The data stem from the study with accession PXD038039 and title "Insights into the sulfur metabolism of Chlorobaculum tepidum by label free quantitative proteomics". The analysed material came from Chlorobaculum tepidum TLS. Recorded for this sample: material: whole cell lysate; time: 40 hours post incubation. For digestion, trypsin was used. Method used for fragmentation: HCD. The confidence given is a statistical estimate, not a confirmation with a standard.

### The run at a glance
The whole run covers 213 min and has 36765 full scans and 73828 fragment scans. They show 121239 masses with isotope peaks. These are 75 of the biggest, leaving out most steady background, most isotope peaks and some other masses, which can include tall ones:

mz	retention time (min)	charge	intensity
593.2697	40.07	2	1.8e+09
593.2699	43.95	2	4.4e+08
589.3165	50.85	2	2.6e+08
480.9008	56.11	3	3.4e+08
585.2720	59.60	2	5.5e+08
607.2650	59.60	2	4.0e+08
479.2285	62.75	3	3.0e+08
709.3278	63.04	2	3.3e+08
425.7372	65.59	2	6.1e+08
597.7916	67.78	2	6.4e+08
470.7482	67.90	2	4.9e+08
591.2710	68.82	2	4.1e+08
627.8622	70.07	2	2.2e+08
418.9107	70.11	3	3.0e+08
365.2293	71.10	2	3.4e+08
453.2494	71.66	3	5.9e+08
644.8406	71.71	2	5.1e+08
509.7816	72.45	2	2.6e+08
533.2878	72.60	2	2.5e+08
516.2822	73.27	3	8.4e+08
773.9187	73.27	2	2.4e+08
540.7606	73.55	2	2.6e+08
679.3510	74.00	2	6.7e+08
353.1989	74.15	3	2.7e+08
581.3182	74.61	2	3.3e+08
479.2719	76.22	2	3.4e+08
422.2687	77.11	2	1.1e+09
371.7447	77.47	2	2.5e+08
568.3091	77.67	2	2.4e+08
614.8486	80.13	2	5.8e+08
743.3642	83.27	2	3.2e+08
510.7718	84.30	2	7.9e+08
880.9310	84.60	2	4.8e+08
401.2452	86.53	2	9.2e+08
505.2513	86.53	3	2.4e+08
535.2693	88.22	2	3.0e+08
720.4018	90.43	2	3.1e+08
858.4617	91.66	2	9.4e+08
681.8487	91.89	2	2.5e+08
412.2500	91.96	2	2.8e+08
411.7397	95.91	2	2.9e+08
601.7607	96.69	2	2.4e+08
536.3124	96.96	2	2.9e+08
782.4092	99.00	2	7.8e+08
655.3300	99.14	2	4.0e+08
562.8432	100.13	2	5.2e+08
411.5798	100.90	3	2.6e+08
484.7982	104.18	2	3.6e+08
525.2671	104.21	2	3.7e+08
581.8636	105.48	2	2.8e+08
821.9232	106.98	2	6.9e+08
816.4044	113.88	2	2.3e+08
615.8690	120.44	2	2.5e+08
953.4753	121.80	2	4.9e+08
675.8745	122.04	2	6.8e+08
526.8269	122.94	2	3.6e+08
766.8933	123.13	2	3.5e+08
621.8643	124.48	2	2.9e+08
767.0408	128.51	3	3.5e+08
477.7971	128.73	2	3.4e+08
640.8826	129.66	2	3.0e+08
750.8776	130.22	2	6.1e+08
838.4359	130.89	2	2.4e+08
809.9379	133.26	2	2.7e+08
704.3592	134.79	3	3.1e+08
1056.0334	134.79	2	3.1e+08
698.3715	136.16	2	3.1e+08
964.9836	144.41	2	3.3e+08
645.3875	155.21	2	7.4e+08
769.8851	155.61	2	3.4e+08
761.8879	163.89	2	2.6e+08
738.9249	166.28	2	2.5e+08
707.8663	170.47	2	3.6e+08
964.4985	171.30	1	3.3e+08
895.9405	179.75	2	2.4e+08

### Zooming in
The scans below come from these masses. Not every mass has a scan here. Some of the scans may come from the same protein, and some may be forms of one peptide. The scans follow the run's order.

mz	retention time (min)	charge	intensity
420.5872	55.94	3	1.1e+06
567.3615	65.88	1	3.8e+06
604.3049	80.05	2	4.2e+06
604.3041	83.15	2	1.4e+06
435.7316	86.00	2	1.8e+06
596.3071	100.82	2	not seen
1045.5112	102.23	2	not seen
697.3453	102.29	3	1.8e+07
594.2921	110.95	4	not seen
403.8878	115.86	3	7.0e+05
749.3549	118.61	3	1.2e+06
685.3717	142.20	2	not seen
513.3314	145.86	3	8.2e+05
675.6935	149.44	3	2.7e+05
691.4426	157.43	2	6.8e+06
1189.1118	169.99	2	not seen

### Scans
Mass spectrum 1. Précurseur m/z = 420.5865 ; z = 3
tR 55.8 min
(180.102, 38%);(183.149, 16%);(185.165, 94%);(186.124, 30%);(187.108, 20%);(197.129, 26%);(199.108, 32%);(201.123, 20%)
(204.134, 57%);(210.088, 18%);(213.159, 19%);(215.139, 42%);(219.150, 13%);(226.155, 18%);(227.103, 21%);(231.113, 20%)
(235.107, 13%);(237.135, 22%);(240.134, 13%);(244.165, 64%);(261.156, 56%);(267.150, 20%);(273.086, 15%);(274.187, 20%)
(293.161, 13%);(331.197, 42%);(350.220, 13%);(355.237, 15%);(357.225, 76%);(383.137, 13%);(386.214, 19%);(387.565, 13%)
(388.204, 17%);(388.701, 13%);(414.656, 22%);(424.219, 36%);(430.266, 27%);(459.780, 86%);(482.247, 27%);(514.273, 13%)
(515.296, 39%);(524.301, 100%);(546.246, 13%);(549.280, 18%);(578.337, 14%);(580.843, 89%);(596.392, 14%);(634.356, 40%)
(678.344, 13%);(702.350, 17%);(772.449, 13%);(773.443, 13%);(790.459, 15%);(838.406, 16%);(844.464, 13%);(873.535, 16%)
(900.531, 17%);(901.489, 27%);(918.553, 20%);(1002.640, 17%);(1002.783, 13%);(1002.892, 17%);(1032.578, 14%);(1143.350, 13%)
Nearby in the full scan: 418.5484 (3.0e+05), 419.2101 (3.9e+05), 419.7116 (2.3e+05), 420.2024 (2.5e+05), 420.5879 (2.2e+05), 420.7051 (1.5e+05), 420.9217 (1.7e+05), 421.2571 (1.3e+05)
Peaks accounted for:
| m/z | ion |
|---|---|
| 185.17 | a2 |
| 186.12 | y2-H2O |
| 187.11 | y2-NH3 |
| 204.13 | y2 |
| 213.16 | b2 |
| 261.16 | y3 |
| 387.57 | y10^3+ |
| 424.22 | y4 |
| 459.78 | y8^2+ |
| 515.30 | y9-H2O^2+ |
| 524.30 | y9^2+ |
| 580.84 | y10^2+ |
| 634.36 | y6 |
| 790.46 | y7 |
| 918.55 | y8 |
Possible identities:
#1 VLEKRPIYGGK, probability 0.99

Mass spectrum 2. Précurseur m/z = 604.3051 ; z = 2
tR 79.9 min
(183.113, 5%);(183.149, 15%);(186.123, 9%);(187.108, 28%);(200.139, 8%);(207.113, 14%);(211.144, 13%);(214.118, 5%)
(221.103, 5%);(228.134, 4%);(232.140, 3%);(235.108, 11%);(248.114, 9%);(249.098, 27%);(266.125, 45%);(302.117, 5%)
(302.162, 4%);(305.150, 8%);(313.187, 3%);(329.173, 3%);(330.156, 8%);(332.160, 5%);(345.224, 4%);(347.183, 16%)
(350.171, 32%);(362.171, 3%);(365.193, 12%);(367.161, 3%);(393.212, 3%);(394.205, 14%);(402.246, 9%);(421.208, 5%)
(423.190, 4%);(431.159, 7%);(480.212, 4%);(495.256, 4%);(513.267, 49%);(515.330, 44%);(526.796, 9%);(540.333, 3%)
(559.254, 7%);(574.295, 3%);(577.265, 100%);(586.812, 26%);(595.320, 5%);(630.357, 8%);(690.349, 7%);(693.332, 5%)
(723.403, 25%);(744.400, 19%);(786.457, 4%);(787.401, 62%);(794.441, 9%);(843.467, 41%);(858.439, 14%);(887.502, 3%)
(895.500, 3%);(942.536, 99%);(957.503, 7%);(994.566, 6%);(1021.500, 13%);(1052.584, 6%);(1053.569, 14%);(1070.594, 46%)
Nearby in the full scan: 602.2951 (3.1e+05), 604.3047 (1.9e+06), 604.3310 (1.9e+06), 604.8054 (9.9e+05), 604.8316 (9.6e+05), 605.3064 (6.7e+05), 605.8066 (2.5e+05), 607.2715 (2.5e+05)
Peaks accounted for:
| m/z | ion |
|---|---|
| 187.11 | b2 |
| 302.12 | internal-PGM(ox) |
| 332.16 | b3-H2O |
| 350.17 | b3 |
| 393.21 | a4 |
| 394.21 | y7^2+ |
| 421.21 | b4 |
| 423.19 | y3 |
| 431.16 | internal-PGM(ox)E |
| 480.21 | y4 |
| 513.27 | y5-CH4SO |
| 559.25 | y5-H2O |
| 577.27 | y5 |
| 690.35 | y6 |
| 723.40 | y7-CH4SO |
| 787.40 | y7 |
| 794.44 | y8-CH4SO |
| 858.44 | y8 |
| 957.50 | y9-CH4SO |
| 1021.50 | y9 |
Possible identities:
#1 SVYAPLPGM(ox)EK, probability 0.99
Another precursor seems to contribute: HQVVNDLGIGR, charge 2, m/z 604.33; its peaks: y2 232.14, b2 266.13, y3 345.22, b3 365.19, y4 402.25, y5 515.33, y6 630.36, b6 693.33, y7 744.40, y8 843.47, y9 942.54, y10 1070.59

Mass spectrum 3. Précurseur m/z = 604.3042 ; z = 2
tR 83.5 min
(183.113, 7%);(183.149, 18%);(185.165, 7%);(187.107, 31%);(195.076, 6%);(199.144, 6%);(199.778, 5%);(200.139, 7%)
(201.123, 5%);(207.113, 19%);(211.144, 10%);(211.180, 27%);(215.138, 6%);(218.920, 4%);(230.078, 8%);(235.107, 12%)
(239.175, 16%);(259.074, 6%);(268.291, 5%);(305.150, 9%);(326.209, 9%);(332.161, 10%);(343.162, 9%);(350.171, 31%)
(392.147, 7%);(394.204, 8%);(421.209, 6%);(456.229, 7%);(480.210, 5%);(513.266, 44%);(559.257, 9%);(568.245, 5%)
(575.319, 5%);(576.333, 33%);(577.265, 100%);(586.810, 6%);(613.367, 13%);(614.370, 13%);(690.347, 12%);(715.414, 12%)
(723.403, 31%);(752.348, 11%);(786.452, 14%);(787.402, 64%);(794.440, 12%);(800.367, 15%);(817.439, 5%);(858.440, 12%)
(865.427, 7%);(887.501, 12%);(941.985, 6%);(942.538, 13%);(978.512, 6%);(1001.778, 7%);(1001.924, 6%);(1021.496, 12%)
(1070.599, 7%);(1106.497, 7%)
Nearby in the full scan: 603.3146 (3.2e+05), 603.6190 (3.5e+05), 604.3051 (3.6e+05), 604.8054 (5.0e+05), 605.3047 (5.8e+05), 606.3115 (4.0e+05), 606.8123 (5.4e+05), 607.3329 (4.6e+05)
Same precursor as scan 2, but 4 min later. Recurring here: that scan's b4, y4, y5, y6, y7, y7^2+, y8 and y9.
Peaks accounted for:
| m/z | ion |
|---|---|
| 187.11 | b2 |
| 332.16 | b3-H2O |
| 350.17 | b3 |
| 394.20 | y7^2+ |
| 421.21 | b4 |
| 480.21 | y4 |
| 513.27 | y5-CH4SO |
| 559.26 | y5-H2O |
| 577.27 | y5 |
| 690.35 | y6 |
| 723.40 | y7-CH4SO |
| 787.40 | y7 |
| 794.44 | y8-CH4SO |
| 858.44 | y8 |
| 1021.50 | y9 |
Possible identities:
#1 SVYAPLPGM(ox)EK, probability 0.99

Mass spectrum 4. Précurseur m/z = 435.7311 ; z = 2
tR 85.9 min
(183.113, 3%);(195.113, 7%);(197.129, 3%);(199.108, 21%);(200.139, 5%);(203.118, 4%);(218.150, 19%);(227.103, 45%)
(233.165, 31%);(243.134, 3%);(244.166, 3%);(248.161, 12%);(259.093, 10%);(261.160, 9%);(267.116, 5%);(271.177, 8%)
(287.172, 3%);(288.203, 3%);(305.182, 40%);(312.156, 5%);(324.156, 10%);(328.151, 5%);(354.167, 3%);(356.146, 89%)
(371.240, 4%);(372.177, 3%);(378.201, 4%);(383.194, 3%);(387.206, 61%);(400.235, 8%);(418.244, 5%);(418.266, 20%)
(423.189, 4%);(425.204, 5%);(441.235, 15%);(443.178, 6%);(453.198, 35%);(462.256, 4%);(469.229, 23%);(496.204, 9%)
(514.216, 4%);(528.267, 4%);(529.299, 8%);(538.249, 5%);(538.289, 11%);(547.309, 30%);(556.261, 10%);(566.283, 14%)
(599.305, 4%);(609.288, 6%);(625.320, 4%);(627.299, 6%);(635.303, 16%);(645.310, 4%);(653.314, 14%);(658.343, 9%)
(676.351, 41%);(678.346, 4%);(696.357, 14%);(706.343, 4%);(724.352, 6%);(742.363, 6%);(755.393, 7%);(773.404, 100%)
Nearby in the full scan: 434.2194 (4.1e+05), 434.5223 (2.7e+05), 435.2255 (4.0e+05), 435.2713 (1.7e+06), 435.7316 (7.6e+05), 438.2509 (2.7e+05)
Peaks accounted for:
| m/z | ion |
|---|---|
| 195.11 | b2 |
| 199.11 | internal-PE-CO |
| 200.14 | y2-H2O |
| 218.15 | y2 |
| 227.10 | internal-PE |
| 243.13 | internal-EI |
| 259.09 | internal-EE |
| 287.17 | y3-H2O |
| 305.18 | y3 |
| 324.16 | b3 |
| 354.17 | internal-EEI-H2O |
| 356.15 | internal-PEE |
| 372.18 | internal-EEI |
| 378.20 | y7-H2O^2+ |
| 387.21 | y7^2+ |
| 418.27 | y4 |
| 425.20 | a4 |
| 453.20 | b4 |
| 469.23 | internal-PEEI |
| 529.30 | y5-H2O |
| 538.29 | a5 |
| 547.31 | y5 |
| 556.26 | internal-PEEIS |
| 566.28 | b5 |
| 625.32 | a6 |
| 627.30 | internal-PEEISA |
| 635.30 | b6-H2O |
| 653.31 | b6 |
| 658.34 | y6-H2O |
| 676.35 | y6 |
| 696.36 | a7 |
| 706.34 | b7-H2O |
| 724.35 | b7 |
| 755.39 | y7-H2O |
| 773.40 | y7 |
Possible identities:
#1 PPEEISAK, probability 0.99

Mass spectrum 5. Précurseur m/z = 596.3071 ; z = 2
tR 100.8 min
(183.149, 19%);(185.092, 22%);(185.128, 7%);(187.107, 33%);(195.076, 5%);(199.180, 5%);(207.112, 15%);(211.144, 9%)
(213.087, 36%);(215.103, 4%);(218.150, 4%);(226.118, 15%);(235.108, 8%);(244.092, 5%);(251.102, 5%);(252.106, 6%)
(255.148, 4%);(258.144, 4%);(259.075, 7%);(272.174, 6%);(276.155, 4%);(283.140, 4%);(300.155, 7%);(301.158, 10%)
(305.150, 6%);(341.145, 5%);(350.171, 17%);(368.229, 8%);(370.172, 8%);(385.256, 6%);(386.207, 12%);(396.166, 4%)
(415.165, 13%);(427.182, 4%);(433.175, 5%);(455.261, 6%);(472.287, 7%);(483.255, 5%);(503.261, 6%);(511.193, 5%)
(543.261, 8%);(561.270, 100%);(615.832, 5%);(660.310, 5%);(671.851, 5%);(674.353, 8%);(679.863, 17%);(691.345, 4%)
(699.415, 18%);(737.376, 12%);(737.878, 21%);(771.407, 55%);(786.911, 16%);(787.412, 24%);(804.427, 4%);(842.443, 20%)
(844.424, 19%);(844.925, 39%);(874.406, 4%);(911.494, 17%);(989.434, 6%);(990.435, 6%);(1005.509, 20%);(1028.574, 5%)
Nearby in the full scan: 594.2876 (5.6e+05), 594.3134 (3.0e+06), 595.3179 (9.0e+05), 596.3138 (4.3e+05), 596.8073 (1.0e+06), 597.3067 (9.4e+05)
Compared with scan 3, the neutral mass is about 15.99 Da lighter. Recurring here: that scan's b2 and b3. Moved by the same mass, divided by the ion's charge: scan 3's y5 to 561.27, y6 to 674.35, y7 to 771.41, y7^2+ to 386.21, y8 to 842.44.
Peaks accounted for:
| m/z | ion |
|---|---|
| 187.11 | b2 |
| 258.14 | y2-H2O |
| 276.16 | y2 |
| 350.17 | b3 |
| 386.21 | y7^2+ |
| 415.17 | internal-PGME |
| 503.26 | y9^2+ |
| 543.26 | y5-H2O |
| 561.27 | y5 |
| 674.35 | y6 |
| 771.41 | y7 |
| 842.44 | y8 |
| 1005.51 | y9 |
Possible identities:
#1 SVYAPLPGMEK, probability 0.99

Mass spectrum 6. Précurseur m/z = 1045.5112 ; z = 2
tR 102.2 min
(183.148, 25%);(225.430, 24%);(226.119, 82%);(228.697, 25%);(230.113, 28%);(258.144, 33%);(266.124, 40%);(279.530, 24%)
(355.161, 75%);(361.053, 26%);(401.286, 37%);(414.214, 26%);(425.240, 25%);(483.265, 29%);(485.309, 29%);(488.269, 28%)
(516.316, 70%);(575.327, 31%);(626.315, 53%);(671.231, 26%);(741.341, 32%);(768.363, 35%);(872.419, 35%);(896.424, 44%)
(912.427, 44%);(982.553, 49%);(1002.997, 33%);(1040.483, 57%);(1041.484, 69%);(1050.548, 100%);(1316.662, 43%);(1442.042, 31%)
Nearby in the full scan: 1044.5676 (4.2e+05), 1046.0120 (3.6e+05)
Peaks accounted for:
| m/z | ion |
|---|---|
| 258.14 | y2-NH3 |
| 355.16 | internal-PQE |
| 414.21 | internal-YLH |
| 425.24 | internal-PLVD |
| 626.32 | y5 |
| 741.34 | y6 |
| 912.43 | b8 |
| 1040.48 | b9 |
| 1041.48 | b9 iso1 |
| 1050.55 | y9 |
Possible identities:
#1 GSPQEYLHQPLVDYSTQK, probability 0.60

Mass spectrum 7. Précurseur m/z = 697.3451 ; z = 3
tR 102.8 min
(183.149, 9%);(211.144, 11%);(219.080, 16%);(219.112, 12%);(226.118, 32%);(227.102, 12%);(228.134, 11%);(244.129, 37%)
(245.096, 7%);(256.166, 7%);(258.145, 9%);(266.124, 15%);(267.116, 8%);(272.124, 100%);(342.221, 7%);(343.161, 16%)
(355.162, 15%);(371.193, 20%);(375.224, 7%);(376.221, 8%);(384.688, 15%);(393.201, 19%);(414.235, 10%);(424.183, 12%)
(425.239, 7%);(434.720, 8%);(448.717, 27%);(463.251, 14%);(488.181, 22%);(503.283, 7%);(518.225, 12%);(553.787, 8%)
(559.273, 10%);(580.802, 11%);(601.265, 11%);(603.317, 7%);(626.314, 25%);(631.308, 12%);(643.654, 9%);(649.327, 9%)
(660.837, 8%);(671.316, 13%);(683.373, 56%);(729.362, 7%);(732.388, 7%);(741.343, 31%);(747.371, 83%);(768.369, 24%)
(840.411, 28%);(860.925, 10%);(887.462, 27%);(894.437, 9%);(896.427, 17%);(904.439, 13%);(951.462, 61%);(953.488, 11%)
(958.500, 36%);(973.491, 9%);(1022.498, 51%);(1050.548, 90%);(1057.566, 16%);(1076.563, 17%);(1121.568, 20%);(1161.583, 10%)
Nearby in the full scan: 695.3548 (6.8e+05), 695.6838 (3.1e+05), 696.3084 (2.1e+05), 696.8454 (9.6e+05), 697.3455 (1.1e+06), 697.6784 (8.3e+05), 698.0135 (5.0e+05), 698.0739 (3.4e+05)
Peaks accounted for:
| m/z | ion |
|---|---|
| 258.15 | y2-NH3 |
| 355.16 | internal-PQE |
| 376.22 | y3 |
| 425.24 | internal-PLVD |
| 463.25 | y4 |
| 518.23 | internal-PQEY |
| 580.80 | y10-H2O^2+ |
| 626.31 | y5 |
| 631.31 | internal-PQEYL |
| 649.33 | y11-H2O^2+ |
| 741.34 | y6 |
| 768.37 | internal-PQEYLH |
| 840.41 | y7 |
| 860.93 | y14^2+ |
| 953.49 | y8 |
| 973.49 | y16^2+ |
| 1050.55 | y9 |
| 1161.58 | y10-NH3 |
Possible identities:
#1 GSPQEYLHQPLVDYSTQK, probability 0.99
Another precursor seems to contribute: DGVVAGFPM(ox)QDIK, charge 2, m/z 696.84; its peaks: b3 272.12, b4 371.19, y3 375.22, y4 503.28, y6 747.37, y7 894.44, y8 951.46, y9 1022.50, y10 1121.57

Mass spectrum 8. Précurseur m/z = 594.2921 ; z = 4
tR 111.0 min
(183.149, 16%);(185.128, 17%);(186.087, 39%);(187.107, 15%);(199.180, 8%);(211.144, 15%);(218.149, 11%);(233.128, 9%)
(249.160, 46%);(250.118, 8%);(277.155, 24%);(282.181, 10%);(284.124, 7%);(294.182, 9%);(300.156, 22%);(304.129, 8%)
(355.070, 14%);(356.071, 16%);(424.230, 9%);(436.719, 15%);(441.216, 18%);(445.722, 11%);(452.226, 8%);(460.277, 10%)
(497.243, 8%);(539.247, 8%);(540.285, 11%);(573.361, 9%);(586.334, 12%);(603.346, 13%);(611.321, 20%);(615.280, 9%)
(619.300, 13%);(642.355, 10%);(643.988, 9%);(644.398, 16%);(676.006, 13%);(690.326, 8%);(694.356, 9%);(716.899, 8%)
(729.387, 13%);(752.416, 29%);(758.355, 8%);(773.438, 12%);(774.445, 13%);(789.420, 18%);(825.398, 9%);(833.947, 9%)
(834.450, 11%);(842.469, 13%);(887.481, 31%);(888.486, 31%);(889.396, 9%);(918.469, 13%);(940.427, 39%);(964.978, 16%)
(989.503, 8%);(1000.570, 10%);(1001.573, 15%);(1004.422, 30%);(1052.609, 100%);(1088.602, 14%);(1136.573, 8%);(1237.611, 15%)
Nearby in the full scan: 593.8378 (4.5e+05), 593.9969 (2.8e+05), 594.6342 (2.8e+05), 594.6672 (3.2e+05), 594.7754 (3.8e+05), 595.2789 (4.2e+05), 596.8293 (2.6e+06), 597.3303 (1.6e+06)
Peaks accounted for:
| m/z | ion |
|---|---|
| 186.09 | b2 |
| 603.35 | y5 |
| 676.01 | y17^3+ |
| 789.42 | y6 |
| 918.47 | y7 |
| 964.98 | y16^2+ |
| 989.50 | y8 |
| 1136.57 | y9 |
| 1237.61 | y10 |
Possible identities:
#1 ANYPPTQDHLTFAEWAEQKK, probability 0.90
Another precursor seems to contribute: VSINEAIEIAK, charge 2, m/z 593.84; its peaks: b2 187.11, y2 218.15, y4 460.28, y5 573.36, y6 644.40, y7 773.44, y8 887.48, y9 1000.57

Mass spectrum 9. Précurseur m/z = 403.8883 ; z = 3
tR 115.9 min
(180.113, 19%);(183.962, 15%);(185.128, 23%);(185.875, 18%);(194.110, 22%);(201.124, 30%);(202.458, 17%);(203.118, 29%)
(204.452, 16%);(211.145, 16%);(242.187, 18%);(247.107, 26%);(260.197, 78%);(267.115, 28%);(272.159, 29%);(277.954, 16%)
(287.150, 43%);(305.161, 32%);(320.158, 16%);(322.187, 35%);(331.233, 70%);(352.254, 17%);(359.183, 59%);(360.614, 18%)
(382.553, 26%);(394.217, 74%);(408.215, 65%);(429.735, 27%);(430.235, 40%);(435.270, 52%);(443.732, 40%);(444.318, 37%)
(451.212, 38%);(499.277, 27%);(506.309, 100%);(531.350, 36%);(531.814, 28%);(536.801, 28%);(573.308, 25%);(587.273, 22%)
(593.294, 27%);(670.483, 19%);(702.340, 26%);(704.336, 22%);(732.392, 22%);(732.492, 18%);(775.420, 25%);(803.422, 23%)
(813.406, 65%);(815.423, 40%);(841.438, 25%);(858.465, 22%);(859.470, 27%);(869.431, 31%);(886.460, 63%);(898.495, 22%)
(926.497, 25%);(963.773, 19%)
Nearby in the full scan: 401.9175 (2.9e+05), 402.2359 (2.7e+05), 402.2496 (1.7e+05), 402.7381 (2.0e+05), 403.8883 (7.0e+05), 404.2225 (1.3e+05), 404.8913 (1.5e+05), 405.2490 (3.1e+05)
Peaks accounted for:
| m/z | ion |
|---|---|
| 242.19 | y2-H2O |
| 260.20 | y2 |
| 267.12 | a2 |
| 331.23 | y3 |
| 382.55 | precursor-CH4SO^3+ |
| 444.32 | y4 |
| 451.21 | b3 |
| 531.35 | y5 |
| 531.81 | y9^2+ |
| 702.34 | b6-CH4SO |
| 815.42 | b7-CH4SO |
| 886.46 | b8-CH4SO |
Possible identities:
#1 M(ox)FRPMSLALK, probability 0.95

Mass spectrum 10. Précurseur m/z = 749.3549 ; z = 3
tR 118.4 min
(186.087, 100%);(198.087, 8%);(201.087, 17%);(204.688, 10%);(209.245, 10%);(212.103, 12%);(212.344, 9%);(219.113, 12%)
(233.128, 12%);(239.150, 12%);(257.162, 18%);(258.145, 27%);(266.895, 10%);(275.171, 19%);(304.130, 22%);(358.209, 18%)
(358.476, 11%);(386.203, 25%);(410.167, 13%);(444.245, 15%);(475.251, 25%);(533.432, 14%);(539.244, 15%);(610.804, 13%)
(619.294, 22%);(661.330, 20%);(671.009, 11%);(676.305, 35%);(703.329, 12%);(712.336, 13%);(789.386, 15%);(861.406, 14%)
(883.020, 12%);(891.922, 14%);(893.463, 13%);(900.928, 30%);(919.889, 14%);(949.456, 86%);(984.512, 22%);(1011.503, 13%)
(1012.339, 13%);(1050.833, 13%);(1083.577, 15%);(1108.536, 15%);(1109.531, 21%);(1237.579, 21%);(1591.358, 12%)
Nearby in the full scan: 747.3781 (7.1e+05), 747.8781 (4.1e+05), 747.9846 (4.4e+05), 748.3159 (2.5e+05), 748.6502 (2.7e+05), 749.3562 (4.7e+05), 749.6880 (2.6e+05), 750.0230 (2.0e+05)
Compared with scan 8, the neutral mass is about 128.10 Da lighter. Shared peaks include scan 8's b2. Moved by the same mass, divided by the ion's charge: that scan's y5 to 475.25 (y4 here), y6 to 661.33 (y5 here), y8 to 861.41 (y7 here), y10 to 1109.53 (y9 here), y16^2+ to 900.93 (y15^2+ here).
Peaks accounted for:
| m/z | ion |
|---|---|
| 186.09 | b2 |
| 201.09 | internal-AE |
| 219.11 | internal-FA |
| 257.16 | y2-H2O |
| 258.15 | y2-NH3 |
| 275.17 | y2 |
| 386.20 | y3-H2O |
| 475.25 | y4 |
| 539.24 | internal-PPTQD |
| 661.33 | y5 |
| 676.31 | internal-PPTQDH |
| 861.41 | y7 |
| 891.92 | y15-H2O^2+ |
| 900.93 | y15^2+ |
| 949.46 | y16^2+ |
| 1109.53 | y9 |
Possible identities:
#1 ANYPPTQDHLTFAEWAEQK, probability 0.90

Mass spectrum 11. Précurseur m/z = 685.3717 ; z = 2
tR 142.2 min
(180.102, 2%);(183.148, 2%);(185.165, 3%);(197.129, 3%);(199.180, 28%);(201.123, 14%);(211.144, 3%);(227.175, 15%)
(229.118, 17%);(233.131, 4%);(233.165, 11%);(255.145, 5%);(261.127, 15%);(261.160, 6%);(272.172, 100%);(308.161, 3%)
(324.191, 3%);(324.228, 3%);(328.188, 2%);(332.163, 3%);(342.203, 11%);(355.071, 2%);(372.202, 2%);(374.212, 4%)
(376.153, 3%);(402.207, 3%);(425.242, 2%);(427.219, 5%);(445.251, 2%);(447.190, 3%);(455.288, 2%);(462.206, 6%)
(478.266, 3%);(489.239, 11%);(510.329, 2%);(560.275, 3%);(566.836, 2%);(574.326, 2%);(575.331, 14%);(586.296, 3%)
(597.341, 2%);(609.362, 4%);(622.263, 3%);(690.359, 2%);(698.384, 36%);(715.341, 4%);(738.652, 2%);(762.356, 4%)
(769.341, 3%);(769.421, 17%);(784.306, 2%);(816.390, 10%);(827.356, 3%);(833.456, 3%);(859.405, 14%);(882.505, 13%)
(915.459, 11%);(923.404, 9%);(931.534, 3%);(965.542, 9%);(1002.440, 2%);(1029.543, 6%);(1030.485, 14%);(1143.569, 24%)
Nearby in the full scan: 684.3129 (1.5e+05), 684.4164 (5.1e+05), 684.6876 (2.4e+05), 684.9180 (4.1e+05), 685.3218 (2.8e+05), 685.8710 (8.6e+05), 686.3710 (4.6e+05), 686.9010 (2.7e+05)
Peaks accounted for:
| m/z | ion |
|---|---|
| 199.18 | a2 |
| 227.18 | b2 |
| 328.19 | internal-LDV |
| 455.29 | b4 |
| 586.30 | y4 |
| 715.34 | y5 |
| 816.39 | y6 |
| 915.46 | y7 |
| 1030.49 | y8 |
| 1143.57 | y9 |
Possible identities:
#1 IILDVTETFYR, probability 0.99
Another precursor seems to contribute: DLIM(ox)LAPTLDPR, charge 2, m/z 685.87; its peaks: b2 229.12, y2 272.17, b3 342.20, b4 489.24, y6 698.38, y7 769.42, y8 882.51, y9 1029.54

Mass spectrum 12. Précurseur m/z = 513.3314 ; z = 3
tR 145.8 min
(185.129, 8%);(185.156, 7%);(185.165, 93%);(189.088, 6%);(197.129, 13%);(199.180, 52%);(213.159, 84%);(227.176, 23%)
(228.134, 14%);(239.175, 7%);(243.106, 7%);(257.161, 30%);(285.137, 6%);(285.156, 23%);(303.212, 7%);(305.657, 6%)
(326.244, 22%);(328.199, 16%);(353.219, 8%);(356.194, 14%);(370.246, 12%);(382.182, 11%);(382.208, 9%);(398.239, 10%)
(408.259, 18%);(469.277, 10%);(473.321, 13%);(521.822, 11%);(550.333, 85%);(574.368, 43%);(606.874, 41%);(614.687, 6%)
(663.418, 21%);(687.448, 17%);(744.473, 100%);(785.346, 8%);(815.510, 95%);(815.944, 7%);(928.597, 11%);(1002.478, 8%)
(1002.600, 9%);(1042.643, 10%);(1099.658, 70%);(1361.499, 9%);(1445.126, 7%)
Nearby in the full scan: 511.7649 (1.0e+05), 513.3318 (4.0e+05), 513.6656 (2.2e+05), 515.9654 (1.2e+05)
Peaks accounted for:
| m/z | ion |
|---|---|
| 185.13 | internal-LA |
| 185.17 | a2 |
| 199.18 | internal-LI-CO |
| 213.16 | b2 |
| 227.18 | internal-LI |
| 228.13 | internal-IGG |
| 285.16 | internal-IGGG |
| 303.21 | y2 |
| 326.24 | b3 |
| 408.26 | y8^2+ |
| 473.32 | y4 |
| 521.82 | y11^2+ |
| 550.33 | y12^2+ |
| 574.37 | y5 |
| 606.87 | y13^2+ |
| 663.42 | y14^2+ |
| 687.45 | y6 |
| 744.47 | y7 |
| 815.51 | y8 |
| 928.60 | y9 |
| 1042.64 | y11 |
| 1099.66 | y12 |
Possible identities:
#1 VLIIGGGLAGLTAVKR, probability 0.99

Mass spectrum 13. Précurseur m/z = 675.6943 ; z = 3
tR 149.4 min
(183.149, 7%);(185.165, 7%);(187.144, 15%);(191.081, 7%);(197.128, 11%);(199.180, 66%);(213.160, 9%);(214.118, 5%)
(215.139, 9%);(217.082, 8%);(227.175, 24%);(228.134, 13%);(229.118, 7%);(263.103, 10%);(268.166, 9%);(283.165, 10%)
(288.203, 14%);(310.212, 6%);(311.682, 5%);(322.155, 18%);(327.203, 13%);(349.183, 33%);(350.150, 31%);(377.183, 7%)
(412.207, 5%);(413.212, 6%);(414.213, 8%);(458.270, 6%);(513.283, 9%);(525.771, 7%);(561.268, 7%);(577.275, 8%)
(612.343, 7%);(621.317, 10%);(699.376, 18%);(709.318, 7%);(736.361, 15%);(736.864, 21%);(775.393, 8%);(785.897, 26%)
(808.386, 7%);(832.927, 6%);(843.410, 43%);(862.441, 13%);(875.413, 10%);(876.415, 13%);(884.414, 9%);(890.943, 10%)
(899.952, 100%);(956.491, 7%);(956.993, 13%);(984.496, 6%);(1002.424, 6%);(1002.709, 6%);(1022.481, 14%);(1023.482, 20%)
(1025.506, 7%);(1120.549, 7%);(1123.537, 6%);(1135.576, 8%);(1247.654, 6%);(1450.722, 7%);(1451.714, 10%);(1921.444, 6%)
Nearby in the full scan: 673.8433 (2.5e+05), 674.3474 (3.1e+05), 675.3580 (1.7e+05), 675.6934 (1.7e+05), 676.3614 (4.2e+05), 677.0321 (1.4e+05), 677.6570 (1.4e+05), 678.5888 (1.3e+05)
Peaks accounted for:
| m/z | ion |
|---|---|
| 199.18 | a2 |
| 227.18 | b2 |
| 229.12 | internal-LD |
| 349.18 | y3 |
| 561.27 | y5 |
| 621.32 | y10^2+ |
| 736.36 | y12^2+ |
| 736.86 | y12^2+ iso1 |
| 785.90 | y13^2+ |
| 843.41 | y14^2+ |
| 890.94 | y15-H2O^2+ |
| 899.95 | y15^2+ |
| 956.49 | y16^2+ |
| 956.99 | y16^2+ iso1 |
Possible identities:
#1 IILDVTETFYRIPDSSR, probability 0.99

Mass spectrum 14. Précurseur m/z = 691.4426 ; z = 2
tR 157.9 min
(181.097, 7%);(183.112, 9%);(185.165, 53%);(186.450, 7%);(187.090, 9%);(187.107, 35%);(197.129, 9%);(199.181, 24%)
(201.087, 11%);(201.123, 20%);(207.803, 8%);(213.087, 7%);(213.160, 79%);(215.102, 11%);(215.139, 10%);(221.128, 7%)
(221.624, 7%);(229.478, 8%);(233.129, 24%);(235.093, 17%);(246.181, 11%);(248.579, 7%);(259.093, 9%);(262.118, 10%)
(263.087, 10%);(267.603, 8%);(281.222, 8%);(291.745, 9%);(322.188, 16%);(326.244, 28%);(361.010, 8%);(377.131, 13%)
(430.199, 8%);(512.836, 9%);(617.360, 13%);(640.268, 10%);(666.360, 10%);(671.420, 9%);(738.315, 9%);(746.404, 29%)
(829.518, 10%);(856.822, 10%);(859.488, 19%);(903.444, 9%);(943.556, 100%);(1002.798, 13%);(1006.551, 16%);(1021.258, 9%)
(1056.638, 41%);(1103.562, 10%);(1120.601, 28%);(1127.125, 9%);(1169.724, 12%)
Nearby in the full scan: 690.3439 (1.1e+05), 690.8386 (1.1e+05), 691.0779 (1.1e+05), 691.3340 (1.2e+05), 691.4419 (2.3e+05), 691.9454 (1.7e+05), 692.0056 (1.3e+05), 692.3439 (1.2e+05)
Relative to scan 12, the neutral mass is about 156.10 Da lighter. Shared peaks include scan 12's b2 and b3. Moved by the same mass: that scan's y12 to 943.56 (y11 here).
Peaks accounted for:
| m/z | ion |
|---|---|
| 185.17 | a2 |
| 213.16 | b2 |
| 246.18 | y2 |
| 326.24 | b3 |
| 829.52 | y9 |
| 943.56 | y11 |
| 1056.64 | y12 |
| 1169.72 | y13 |
Possible identities:
#1 VLIIGGGLAGLTAVK, probability 0.90

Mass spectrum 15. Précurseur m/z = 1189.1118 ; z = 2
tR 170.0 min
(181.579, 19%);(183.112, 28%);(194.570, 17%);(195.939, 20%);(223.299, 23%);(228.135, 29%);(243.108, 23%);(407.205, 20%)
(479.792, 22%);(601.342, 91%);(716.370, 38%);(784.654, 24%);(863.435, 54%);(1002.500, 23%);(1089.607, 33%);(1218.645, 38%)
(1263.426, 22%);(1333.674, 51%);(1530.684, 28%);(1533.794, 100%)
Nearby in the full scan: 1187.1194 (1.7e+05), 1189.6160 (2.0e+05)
Peaks accounted for:
| m/z | ion |
|---|---|
| 228.14 | b3 |
| 243.11 | internal-QN |
| 601.34 | y5 |
| 716.37 | y6 |
| 863.44 | y7 |
| 1089.61 | y9 |
| 1218.65 | y10 |
| 1333.67 | y11 |
| 1533.79 | y13 |
Possible identities:
#1 GAVFQNNITVDELLFDGQQIR, probability 0.90

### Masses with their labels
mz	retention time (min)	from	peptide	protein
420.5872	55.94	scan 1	VLEKRPIYGGK	Phytoene desaturase (Q8KE83)
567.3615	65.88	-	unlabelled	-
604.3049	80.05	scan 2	SVYAPLPGM(ox)EK	Phytoene desaturase (Q8KE83)
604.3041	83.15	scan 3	SVYAPLPGM(ox)EK	Phytoene desaturase (Q8KE83)
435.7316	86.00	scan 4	PPEEISAK	Phytoene desaturase (Q8KE83)
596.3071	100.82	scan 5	SVYAPLPGMEK	Phytoene desaturase (Q8KE83)
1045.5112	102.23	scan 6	GSPQEYLHQPLVDYSTQK (uncertain)	Phytoene desaturase (Q8KE83), if the peptide is right
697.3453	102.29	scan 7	GSPQEYLHQPLVDYSTQK	Phytoene desaturase (Q8KE83)
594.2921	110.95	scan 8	ANYPPTQDHLTFAEWAEQKK	Phytoene desaturase (Q8KE83)
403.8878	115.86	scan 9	M(ox)FRPMSLALK	Phytoene desaturase (Q8KE83)
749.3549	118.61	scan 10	ANYPPTQDHLTFAEWAEQK	Phytoene desaturase (Q8KE83)
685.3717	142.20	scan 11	IILDVTETFYR	Phytoene desaturase (Q8KE83)
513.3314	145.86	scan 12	VLIIGGGLAGLTAVKR	Phytoene desaturase (Q8KE83)
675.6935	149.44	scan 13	IILDVTETFYRIPDSSR	Phytoene desaturase (Q8KE83)
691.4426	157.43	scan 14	VLIIGGGLAGLTAVK	Phytoene desaturase (Q8KE83)
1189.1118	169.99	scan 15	GAVFQNNITVDELLFDGQQIR	Phytoene desaturase (Q8KE83)

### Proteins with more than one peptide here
- Scans 1, 2, 3, 4, 5, 7, 8, 9, 10, 11, 12, 13, 14 and 15: 12 peptides of Phytoene desaturase (CT0807, Q8KE83). These scans cover residues 11-26, 36-46, 145-164, 173-182, 185-209, 215-253 and 405-415 of its 465 residues. Scan 6 may belong here too.